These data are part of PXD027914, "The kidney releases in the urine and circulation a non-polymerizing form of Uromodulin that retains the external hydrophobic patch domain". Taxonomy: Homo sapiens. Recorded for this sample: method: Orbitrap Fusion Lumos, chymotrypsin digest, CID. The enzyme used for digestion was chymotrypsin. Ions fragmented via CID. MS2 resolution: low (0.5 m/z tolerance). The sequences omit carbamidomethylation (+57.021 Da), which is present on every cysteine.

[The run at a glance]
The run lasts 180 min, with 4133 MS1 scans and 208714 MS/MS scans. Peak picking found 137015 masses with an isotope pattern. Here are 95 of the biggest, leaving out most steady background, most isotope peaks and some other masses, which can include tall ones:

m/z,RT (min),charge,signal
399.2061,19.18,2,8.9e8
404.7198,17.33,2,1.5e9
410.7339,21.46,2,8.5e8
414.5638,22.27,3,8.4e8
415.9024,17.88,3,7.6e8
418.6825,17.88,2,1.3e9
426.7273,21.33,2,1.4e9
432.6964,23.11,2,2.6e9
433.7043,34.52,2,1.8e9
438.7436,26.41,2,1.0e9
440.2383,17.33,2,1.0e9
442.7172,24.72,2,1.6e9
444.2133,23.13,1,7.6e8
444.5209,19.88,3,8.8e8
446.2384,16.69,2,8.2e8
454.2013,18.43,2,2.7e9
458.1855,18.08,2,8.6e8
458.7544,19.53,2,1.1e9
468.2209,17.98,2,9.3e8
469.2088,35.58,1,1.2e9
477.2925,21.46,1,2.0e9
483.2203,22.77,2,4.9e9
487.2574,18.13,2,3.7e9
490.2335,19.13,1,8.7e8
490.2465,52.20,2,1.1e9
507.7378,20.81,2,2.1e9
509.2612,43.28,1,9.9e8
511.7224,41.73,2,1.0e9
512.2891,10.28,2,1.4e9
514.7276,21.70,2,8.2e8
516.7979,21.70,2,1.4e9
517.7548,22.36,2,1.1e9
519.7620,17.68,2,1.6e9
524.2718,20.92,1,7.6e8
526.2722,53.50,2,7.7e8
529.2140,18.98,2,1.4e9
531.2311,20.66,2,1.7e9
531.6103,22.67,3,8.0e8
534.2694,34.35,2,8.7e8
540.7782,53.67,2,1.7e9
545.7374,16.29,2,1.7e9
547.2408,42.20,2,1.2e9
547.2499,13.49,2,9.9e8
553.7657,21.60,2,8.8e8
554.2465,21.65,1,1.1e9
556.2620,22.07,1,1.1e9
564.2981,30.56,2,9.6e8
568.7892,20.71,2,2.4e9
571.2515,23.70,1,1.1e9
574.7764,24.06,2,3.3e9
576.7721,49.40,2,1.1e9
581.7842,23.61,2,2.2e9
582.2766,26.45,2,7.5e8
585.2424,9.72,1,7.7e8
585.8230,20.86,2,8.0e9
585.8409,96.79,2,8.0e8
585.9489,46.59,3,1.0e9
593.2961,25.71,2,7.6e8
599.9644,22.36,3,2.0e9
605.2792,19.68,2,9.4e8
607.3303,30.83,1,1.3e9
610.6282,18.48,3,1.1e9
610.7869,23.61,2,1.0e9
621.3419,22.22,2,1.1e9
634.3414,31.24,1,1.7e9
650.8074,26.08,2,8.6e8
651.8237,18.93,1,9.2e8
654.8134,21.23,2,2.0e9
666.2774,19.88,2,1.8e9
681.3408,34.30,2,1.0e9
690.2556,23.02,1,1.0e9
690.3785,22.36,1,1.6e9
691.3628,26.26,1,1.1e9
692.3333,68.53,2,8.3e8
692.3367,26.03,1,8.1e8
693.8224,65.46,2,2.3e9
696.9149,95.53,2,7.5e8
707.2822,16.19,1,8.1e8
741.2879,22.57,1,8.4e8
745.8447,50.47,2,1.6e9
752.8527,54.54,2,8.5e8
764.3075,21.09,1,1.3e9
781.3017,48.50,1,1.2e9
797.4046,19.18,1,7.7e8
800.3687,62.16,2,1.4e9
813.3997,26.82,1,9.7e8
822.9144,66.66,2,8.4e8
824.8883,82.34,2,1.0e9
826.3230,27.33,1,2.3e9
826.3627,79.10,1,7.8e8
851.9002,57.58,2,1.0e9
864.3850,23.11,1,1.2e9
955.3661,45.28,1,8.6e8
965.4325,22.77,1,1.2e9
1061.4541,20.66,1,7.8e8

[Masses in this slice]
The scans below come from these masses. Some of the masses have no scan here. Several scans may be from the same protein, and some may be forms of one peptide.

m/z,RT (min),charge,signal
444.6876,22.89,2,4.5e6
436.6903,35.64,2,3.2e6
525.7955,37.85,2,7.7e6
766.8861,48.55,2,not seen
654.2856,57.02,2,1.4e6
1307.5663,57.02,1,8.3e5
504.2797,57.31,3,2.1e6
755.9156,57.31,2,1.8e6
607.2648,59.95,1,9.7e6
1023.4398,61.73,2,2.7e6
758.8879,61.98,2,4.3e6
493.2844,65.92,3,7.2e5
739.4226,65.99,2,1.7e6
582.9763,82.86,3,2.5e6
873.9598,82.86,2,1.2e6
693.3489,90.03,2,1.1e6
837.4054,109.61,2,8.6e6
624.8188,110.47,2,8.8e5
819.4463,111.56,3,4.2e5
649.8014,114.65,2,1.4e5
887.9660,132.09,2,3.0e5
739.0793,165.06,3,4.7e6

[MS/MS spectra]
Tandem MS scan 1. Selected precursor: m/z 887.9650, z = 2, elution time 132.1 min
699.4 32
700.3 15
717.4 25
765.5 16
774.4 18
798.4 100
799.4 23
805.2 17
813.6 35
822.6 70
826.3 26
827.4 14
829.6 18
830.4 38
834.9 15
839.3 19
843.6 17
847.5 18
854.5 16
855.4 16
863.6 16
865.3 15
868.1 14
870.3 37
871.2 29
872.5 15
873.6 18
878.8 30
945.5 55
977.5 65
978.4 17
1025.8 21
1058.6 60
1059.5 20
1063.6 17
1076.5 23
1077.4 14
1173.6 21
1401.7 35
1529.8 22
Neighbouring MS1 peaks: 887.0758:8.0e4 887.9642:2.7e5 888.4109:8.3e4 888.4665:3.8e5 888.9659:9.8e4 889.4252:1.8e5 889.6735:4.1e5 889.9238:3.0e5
Candidate: KASPSEVVFLDDIGANL (prob. 99%)
Explained peaks: {"717.4": "y7", "830.4": "y8", "977.5": "y9", "1076.5": "y10", "699.4": "b7", "798.4": "b8", "945.5": "b9", "1058.6": "b10", "1173.6": "b11", "1401.7": "b13", "1529.8": "b15", "765.5": "b15++", "822.6": "b16++", "878.8": "prec-H2O++", "799.4": "b8 isotope", "978.4": "y9 isotope", "1077.4": "y10 isotope"}

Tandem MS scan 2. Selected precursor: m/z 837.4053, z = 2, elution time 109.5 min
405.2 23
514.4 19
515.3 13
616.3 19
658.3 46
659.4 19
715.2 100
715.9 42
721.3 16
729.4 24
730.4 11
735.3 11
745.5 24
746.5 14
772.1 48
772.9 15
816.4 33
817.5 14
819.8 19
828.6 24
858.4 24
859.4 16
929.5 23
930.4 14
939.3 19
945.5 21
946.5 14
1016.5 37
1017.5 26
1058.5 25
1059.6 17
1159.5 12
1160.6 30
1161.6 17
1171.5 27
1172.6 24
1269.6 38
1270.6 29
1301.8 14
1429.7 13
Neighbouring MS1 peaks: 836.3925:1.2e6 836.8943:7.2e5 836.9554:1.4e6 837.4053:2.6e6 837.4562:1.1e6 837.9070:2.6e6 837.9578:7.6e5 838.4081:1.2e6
Candidate: FQEPGVAEAELEQNL (prob. 99%)
Explained peaks: {"616.3": "y5", "745.5": "y6", "816.4": "y7", "945.5": "y8", "1016.5": "y9", "1172.6": "y11", "1269.6": "y12", "405.2": "b3", "658.3": "b6", "729.4": "b7", "858.4": "b8", "929.5": "b9", "1058.5": "b10", "1171.5": "b11", "828.6": "prec-H2O++", "659.4": "b6 isotope", "730.4": "b7 isotope", "746.5": "y6 isotope", "817.5": "y7 isotope", "859.4": "b8 isotope", "930.4": "b9 isotope", "946.5": "y8 isotope", "1017.5": "y9 isotope", "1059.6": "b10 isotope", "1270.6": "y12 isotope"}

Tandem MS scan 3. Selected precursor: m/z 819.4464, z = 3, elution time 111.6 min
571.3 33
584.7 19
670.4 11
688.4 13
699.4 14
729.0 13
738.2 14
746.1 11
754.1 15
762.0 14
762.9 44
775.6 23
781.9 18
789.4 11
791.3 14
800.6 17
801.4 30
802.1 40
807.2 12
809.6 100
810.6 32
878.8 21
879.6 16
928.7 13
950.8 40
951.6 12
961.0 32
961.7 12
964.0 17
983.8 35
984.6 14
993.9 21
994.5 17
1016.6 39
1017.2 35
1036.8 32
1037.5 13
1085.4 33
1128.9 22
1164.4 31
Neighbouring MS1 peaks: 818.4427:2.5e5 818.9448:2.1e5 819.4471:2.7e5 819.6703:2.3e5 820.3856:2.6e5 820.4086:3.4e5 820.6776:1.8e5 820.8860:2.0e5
Candidate: KASPSEVVFLDDIGANLKPARDL via the M+1 peak (prob. 90%)
Explained peaks: {"571.3": "y5", "584.7": "y11++", "928.7": "y17++", "1036.8": "y19++", "1085.4": "y20++", "1128.9": "y21++", "1164.4": "y22++", "775.6": "b22+++", "699.4": "y6 or b7", "878.8": "b17++ or y16++"}

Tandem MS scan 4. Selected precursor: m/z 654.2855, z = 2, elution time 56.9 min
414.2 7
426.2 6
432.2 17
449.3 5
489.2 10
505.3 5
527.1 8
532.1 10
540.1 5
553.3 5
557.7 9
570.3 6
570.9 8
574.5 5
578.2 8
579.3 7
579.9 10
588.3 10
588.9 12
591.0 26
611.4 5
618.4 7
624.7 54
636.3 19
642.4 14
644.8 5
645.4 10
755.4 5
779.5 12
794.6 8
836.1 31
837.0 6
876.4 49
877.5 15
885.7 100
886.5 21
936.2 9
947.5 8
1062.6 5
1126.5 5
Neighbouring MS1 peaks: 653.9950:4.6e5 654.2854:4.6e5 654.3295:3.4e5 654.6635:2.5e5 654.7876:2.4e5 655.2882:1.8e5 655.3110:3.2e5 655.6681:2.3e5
Candidate: GESSAPPEIEEY (prob. 90%)
Explained peaks: {"553.3": "y4", "779.5": "y6", "876.4": "y7", "947.5": "y8", "432.2": "b5", "755.4": "b8", "1126.5": "b11", "414.2": "b5-H2O", "645.4": "prec-H2O++", "877.5": "y7 isotope"}

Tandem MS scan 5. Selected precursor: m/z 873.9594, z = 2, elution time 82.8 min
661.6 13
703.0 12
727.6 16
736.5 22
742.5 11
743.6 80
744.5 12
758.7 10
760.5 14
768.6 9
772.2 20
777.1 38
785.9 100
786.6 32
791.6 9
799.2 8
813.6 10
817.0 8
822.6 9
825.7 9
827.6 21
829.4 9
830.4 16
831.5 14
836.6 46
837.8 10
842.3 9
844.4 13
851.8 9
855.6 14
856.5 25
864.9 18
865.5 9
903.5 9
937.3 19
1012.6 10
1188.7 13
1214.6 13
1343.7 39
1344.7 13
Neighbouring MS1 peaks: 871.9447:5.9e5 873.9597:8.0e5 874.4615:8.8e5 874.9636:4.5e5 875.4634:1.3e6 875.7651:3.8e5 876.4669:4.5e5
Candidate: VQDTDTALKELEKVTG (prob. 99%)
Explained peaks: {"903.5": "y8", "1188.7": "y11", "703.0": "y13++", "760.5": "y14++", "844.4": "b8", "1214.6": "b11", "1343.7": "b12", "785.9": "b14++", "836.6": "b15++", "864.9": "prec-H2O++", "1344.7": "b12 isotope"}

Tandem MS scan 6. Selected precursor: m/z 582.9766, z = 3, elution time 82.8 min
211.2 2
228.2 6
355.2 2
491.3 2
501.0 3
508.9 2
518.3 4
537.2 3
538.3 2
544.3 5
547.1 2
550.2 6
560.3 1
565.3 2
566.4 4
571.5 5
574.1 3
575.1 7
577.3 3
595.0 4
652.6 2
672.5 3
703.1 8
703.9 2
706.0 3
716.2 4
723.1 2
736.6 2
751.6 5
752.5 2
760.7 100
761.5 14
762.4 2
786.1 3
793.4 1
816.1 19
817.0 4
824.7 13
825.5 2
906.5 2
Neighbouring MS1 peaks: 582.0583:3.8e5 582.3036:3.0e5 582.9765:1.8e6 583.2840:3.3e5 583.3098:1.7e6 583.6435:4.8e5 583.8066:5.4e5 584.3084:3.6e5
The same neutral mass as scan 5, at another charge and at about the same time. The peaks in common include that scan's b14++, y13++ and y14++.
Candidate: VQDTDTALKELEKVTG (prob. 99%)
Explained peaks: {"508.9": "y9++", "595.0": "y11++", "703.1": "y13++", "760.7": "y14++", "824.7": "y15++", "228.2": "b2", "672.5": "b12++", "786.1": "b14++", "211.2": "b2-NH3"}

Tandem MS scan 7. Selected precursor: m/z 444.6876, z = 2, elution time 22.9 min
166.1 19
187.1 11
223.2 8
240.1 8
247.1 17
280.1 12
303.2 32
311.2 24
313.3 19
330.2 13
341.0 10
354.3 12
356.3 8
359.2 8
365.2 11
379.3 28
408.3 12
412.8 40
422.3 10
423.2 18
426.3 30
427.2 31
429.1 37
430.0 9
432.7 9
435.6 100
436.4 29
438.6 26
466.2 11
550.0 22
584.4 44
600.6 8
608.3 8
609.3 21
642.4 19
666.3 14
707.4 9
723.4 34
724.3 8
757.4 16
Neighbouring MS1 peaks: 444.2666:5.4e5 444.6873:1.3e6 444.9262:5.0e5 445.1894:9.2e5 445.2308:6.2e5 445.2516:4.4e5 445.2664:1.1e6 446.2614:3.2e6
Candidate: IGHDWGGM(+15.99) (prob. 99%)
Explained peaks: {"166.1": "y1", "223.2": "y2", "280.1": "y3", "466.2": "y4", "423.2": "b4", "609.3": "b5", "666.3": "b6", "723.4": "b7", "435.6": "prec-H2O++", "724.3": "b7 isotope"}

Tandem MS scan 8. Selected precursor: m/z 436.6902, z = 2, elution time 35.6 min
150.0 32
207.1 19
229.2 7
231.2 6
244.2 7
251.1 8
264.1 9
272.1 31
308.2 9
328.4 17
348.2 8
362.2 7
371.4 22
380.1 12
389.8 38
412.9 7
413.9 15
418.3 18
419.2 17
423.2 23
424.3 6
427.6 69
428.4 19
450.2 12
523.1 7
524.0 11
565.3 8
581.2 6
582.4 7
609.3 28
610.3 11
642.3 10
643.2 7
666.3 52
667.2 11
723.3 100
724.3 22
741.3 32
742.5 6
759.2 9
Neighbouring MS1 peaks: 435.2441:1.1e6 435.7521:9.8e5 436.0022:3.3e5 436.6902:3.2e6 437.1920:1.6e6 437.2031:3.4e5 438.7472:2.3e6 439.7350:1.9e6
Against scan 7, the neutral mass is about 15.99 Da lighter. Recurring here: scan 7's b4, b5, b6 and b7. Shifted by that mass: that scan's y1 to 150.0, y2 to 207.1, y3 to 264.1, y4 to 450.2.
Candidate: IGHDWGGM (prob. 99%)
Explained peaks: {"150.0": "y1", "207.1": "y2", "264.1": "y3", "450.2": "y4", "565.3": "y5", "759.2": "y7", "380.1": "y7++", "308.2": "b3", "423.2": "b4", "609.3": "b5", "666.3": "b6", "723.3": "b7", "362.2": "b7++", "581.2": "a5", "427.6": "prec-H2O++", "424.3": "b4 isotope", "610.3": "b5 isotope", "667.2": "b6 isotope", "724.3": "b7 isotope"}

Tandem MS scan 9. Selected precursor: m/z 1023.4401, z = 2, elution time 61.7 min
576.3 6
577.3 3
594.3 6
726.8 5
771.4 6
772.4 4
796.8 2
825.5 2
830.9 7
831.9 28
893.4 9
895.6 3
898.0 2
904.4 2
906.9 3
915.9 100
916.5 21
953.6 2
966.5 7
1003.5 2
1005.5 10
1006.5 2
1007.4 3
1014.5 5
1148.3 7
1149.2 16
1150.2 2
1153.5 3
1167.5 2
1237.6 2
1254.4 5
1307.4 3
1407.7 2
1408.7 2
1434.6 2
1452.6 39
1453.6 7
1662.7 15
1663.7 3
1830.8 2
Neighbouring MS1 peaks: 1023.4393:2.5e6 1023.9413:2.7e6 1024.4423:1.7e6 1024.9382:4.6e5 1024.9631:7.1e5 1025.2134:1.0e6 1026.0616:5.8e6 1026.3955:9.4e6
Candidate: NTPAPLPTSCNPSDMSHGY (prob. 99%)
Explained peaks: {"893.4": "y8", "1007.4": "y9", "1167.5": "y10", "1254.4": "y11", "1452.6": "y13", "726.8": "y13++", "1662.7": "y15", "831.9": "y15++", "1830.8": "y17", "915.9": "y17++", "966.5": "y18++", "1153.5": "b11", "904.4": "b17++", "1237.6": "y11-NH3", "906.9": "y17-H2O++", "576.3": "b6-H2O", "1014.5": "prec-H2O++", "1453.6": "y13 isotope", "1663.7": "y15 isotope"}

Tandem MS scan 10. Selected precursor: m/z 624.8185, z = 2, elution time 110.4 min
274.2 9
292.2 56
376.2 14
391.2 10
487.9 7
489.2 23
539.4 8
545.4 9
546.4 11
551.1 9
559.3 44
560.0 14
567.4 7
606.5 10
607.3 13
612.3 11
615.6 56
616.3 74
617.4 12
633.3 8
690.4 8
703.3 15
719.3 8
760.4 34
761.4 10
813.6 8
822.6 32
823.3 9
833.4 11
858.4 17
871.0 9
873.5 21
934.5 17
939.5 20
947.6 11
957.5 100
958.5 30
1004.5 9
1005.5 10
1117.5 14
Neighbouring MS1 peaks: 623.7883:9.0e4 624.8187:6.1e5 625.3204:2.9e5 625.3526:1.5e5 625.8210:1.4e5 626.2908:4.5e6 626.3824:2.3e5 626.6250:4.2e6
Candidate: FVELGSGPAVCL (prob. 99%)
Explained peaks: {"292.2": "y2", "391.2": "y3", "559.3": "y5", "616.3": "y6", "703.3": "y7", "760.4": "y8", "873.5": "y9", "376.2": "b3", "489.2": "b4", "546.4": "b5", "633.3": "b6", "690.4": "b7", "858.4": "b9", "957.5": "b10", "1117.5": "b11", "274.2": "y2-H2O", "939.5": "b10-H2O", "615.6": "prec-H2O++", "617.4": "y6 isotope", "761.4": "y8 isotope", "958.5": "b10 isotope"}

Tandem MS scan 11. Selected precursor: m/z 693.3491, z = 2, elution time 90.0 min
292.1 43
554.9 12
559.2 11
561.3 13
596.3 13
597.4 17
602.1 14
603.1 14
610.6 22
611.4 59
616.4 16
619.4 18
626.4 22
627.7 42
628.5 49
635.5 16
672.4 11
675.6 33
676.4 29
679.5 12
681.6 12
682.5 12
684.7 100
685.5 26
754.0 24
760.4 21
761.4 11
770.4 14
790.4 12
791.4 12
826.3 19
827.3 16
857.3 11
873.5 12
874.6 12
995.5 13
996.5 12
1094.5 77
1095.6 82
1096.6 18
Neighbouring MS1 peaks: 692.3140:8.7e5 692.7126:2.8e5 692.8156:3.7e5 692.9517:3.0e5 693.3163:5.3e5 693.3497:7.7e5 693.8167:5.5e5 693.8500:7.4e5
Against scan 10, this peptide measures about 137.06 Da heavier. The peaks in common include scan 10's y2, y5, y6, y8 and y9. Moved by the same mass: scan 10's b4 to 626.4 (b5 here), b6 to 770.4 (b7 here), b9 to 995.5 (b10 here), b10 to 1094.5 (b11 here).
Candidate: HFVELGSGPAVCL (prob. 99%)
Explained peaks: {"292.1": "y2", "559.2": "y5", "616.4": "y6", "760.4": "y8", "873.5": "y9", "626.4": "b5", "770.4": "b7", "995.5": "b10", "1094.5": "b11", "684.7": "prec-H2O++", "761.4": "y8 isotope"}

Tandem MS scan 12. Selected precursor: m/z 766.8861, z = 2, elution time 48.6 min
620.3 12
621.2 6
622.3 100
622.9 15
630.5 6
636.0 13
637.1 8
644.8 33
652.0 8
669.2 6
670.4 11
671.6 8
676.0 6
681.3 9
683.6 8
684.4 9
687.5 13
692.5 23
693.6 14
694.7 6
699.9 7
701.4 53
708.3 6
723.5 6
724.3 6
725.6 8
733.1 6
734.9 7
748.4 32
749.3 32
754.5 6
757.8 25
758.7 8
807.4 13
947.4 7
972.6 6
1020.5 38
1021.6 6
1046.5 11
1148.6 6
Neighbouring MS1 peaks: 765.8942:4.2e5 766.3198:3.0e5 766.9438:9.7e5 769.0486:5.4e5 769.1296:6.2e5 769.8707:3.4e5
Candidate: TQM(+15.99)DKPTEVNQIL (prob. 99%)
Explained peaks: {"620.3": "b5", "947.4": "b8", "1046.5": "b9", "644.8": "b11++", "701.4": "b12++", "757.8": "prec-H2O++", "621.2": "b5 isotope"}

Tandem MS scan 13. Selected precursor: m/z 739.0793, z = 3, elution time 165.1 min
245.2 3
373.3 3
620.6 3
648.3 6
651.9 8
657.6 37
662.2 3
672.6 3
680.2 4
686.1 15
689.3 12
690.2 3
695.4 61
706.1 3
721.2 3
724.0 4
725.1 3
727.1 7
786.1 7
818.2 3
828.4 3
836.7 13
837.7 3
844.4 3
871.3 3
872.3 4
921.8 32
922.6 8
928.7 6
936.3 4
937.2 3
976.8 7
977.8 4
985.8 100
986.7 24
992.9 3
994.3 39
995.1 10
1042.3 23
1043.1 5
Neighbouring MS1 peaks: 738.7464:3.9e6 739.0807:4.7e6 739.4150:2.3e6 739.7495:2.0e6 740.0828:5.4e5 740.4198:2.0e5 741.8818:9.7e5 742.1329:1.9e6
Candidate: VQDTDTALKELEKVTGIQLL via the M+1 peak (prob. 99%)
Explained peaks: {"245.2": "y2", "373.3": "y3", "686.1": "y12++", "994.3": "y18++", "844.4": "b8", "672.6": "b12++", "786.1": "b14++", "836.7": "b15++", "921.8": "b17++", "985.8": "b18++", "657.6": "b18+++", "1042.3": "b19++", "695.4": "b19+++", "689.3": "b19-H2O+++"}

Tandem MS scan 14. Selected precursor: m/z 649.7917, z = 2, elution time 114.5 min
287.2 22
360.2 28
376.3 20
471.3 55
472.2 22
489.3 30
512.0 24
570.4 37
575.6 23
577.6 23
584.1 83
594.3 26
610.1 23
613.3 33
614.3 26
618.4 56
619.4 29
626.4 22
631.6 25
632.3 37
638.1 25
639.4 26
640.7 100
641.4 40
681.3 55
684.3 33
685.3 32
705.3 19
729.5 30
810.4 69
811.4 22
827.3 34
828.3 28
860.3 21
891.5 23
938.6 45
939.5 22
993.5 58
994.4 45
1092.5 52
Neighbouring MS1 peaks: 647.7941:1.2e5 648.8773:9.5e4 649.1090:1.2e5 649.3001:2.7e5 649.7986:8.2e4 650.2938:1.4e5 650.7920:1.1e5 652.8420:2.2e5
Candidate: DFLIESCQVGM (prob. 99%)
Explained peaks: {"594.3": "y5", "681.3": "y6", "810.4": "y7", "376.3": "b3", "489.3": "b4", "618.4": "b5", "705.3": "b6", "993.5": "b8", "1092.5": "b9", "471.3": "b4-H2O", "640.7": "prec-H2O++", "472.2": "b4-H2O isotope", "619.4": "b5 isotope", "811.4": "y7 isotope", "994.4": "b8 isotope"}

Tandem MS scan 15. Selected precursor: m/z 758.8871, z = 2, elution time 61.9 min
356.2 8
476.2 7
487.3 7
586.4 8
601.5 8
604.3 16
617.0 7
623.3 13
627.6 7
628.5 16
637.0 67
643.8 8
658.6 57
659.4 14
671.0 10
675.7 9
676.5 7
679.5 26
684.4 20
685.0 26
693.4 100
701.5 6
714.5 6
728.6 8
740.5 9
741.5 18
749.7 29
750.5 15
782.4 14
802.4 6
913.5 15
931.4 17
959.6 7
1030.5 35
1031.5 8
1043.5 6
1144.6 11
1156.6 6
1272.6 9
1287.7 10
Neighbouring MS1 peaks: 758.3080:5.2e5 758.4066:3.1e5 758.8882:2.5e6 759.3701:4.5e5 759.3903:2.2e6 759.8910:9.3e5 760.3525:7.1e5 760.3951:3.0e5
Compared with scan 12, the neutral mass is about 16.00 Da lighter. Moved by the same mass, divided by the ion's charge: scan 12's b5 to 604.3, b8 to 931.4, b9 to 1030.5, b11++ to 637.0, b12++ to 693.4.
Candidate: TQMDKPTEVNQIL (prob. 99%)
Explained peaks: {"487.3": "y4", "586.4": "y5", "913.5": "y8", "1156.6": "y10", "1287.7": "y11", "476.2": "b4", "604.3": "b5", "701.5": "b6", "802.4": "b7", "931.4": "b8", "1030.5": "b9", "1144.6": "b10", "1272.6": "b11", "637.0": "b11++", "693.4": "b12++", "356.2": "y3-NH3", "684.4": "b6-NH3", "749.7": "prec-H2O++", "1031.5": "b9 isotope"}

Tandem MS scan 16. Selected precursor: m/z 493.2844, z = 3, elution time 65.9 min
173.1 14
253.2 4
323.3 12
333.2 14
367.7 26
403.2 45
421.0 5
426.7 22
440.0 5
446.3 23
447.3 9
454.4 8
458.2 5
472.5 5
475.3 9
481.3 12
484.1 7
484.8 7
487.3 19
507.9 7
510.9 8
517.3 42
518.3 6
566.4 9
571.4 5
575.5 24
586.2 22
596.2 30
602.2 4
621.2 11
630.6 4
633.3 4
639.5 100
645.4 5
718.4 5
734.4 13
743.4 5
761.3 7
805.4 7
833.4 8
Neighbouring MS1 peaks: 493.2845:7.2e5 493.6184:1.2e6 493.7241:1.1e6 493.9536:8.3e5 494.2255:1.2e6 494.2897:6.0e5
Candidate: SIKEIFDKAISAR (prob. 99%)
Explained peaks: {"333.2": "y3", "446.3": "y4", "517.3": "y5", "645.4": "y6", "323.3": "y6++", "454.4": "y8++", "510.9": "y9++", "575.5": "y10++", "639.5": "y11++", "426.7": "y11+++", "458.2": "b4", "571.4": "b5", "718.4": "b6", "833.4": "b7", "481.3": "b8++", "743.4": "y7-NH3", "566.4": "y10-H2O++", "507.9": "b9-H2O++", "173.1": "a2", "487.3": "prec-H2O+++", "447.3": "y4 isotope", "518.3": "y5 isotope"}

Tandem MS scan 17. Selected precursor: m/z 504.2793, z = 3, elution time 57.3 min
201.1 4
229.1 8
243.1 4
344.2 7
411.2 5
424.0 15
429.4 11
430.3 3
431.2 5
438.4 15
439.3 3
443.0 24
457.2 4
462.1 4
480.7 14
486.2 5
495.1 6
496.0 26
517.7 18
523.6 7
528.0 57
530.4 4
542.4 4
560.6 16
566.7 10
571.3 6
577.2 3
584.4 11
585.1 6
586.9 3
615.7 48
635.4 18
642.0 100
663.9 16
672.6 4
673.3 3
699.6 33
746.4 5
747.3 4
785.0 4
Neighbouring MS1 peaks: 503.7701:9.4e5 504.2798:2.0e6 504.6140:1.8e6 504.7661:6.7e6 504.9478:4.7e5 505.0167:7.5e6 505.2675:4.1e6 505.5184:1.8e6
Candidate: LDDIGANLKPARDL (prob. 90%)
Explained peaks: {"571.3": "y5", "528.0": "y10++", "584.4": "y11++", "642.0": "y12++", "344.2": "b3", "201.1": "a2", "699.6": "y6 or y13++"}

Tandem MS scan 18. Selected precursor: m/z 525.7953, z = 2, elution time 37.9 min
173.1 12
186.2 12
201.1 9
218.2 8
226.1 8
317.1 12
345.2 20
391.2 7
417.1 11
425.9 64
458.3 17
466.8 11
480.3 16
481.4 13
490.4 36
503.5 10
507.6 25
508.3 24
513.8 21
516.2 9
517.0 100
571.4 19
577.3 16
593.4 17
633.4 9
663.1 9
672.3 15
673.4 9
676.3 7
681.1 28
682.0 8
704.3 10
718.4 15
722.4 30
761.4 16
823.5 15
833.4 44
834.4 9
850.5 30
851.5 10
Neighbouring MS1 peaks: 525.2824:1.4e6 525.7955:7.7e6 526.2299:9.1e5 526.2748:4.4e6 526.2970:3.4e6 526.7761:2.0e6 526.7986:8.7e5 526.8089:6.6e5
Against scan 16, this peptide measures about 427.26 Da lighter. The peaks in common include that scan's b4, b5, b6 and b7. Moved by the same mass, divided by the ion's charge: scan 16's y6 to 218.2 (y2 here), y11++ to 425.9 (y7++ here).
Candidate: SIKEIFDKA (prob. 99%)
Explained peaks: {"218.2": "y2", "480.3": "y4", "593.4": "y5", "722.4": "y6", "850.5": "y7", "425.9": "y7++", "201.1": "b2", "458.3": "b4", "571.4": "b5", "718.4": "b6", "833.4": "b7", "173.1": "a2", "517.0": "prec-H2O++", "834.4": "b7 isotope", "851.5": "y7 isotope"}

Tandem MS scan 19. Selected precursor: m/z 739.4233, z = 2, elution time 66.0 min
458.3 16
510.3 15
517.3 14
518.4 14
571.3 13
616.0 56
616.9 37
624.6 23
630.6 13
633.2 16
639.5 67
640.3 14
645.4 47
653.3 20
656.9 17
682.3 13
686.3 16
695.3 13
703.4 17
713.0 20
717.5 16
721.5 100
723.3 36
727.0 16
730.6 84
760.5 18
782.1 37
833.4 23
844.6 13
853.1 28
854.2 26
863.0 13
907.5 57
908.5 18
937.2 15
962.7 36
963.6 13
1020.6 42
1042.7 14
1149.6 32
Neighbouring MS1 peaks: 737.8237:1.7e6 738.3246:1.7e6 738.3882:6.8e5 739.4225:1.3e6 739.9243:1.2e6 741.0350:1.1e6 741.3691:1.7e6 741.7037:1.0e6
The same neutral mass as scan 16, in a different charge state and at about the same time. Recurring here: that scan's b4, b5, b7, y5, y6 and y11++.
Candidate: SIKEIFDKAISAR (prob. 99%)
Explained peaks: {"517.3": "y5", "645.4": "y6", "760.5": "y7", "907.5": "y8", "1020.6": "y9", "1149.6": "y10", "639.5": "y11++", "458.3": "b4", "571.3": "b5", "833.4": "b7", "730.6": "prec-H2O++", "908.5": "y8 isotope"}

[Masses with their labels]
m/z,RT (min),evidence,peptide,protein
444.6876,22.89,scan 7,IGHDWGGM(+15.99),EPHX2 (or a close relative)
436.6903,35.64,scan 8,IGHDWGGM,EPHX2 (or a close relative)
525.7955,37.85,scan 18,SIKEIFDKA,EPHX2
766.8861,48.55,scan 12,TQM(+15.99)DKPTEVNQIL,EPHX2
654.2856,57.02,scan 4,GESSAPPEIEEY,EPHX2
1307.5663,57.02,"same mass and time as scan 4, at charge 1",GESSAPPEIEEY,EPHX2
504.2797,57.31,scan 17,LDDIGANLKPARDL,EPHX2
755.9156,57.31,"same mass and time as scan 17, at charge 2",LDDIGANLKPARDL,EPHX2
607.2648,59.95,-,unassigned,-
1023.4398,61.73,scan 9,NTPAPLPTSCNPSDMSHGY,EPHX2
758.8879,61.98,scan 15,TQMDKPTEVNQIL,EPHX2
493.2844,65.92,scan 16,SIKEIFDKAISAR,EPHX2
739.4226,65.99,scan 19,SIKEIFDKAISAR,EPHX2
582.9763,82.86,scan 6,VQDTDTALKELEKVTG,EPHX2
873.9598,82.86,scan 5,VQDTDTALKELEKVTG,EPHX2
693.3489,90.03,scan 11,HFVELGSGPAVCL,EPHX2
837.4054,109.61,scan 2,FQEPGVAEAELEQNL,EPHX2
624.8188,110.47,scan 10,FVELGSGPAVCL,EPHX2
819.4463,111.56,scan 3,KASPSEVVFLDDIGANLKPARDL via the M+1 peak,EPHX2
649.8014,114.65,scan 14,DFLIESCQVGM,EPHX2
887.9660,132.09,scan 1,KASPSEVVFLDDIGANL,EPHX2
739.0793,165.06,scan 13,VQDTDTALKELEKVTGIQLL via the M+1 peak,EPHX2

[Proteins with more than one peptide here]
- Scans 1, 2, 3, 4, 5, 6, 7, 8, 9, 10, 11, 12, 13, 14, 15, 16, 17, 18 and 19: 15 peptides of Bifunctional epoxide hydrolase 2 (EPHX2, P34913). These scans cover residues 87-99, 148-158, 174-196, 203-241, 251-263, 297-308, 332-339, 387-401 and 526-538 of its 555 residues. 1 of the peptides could also come from a close relative.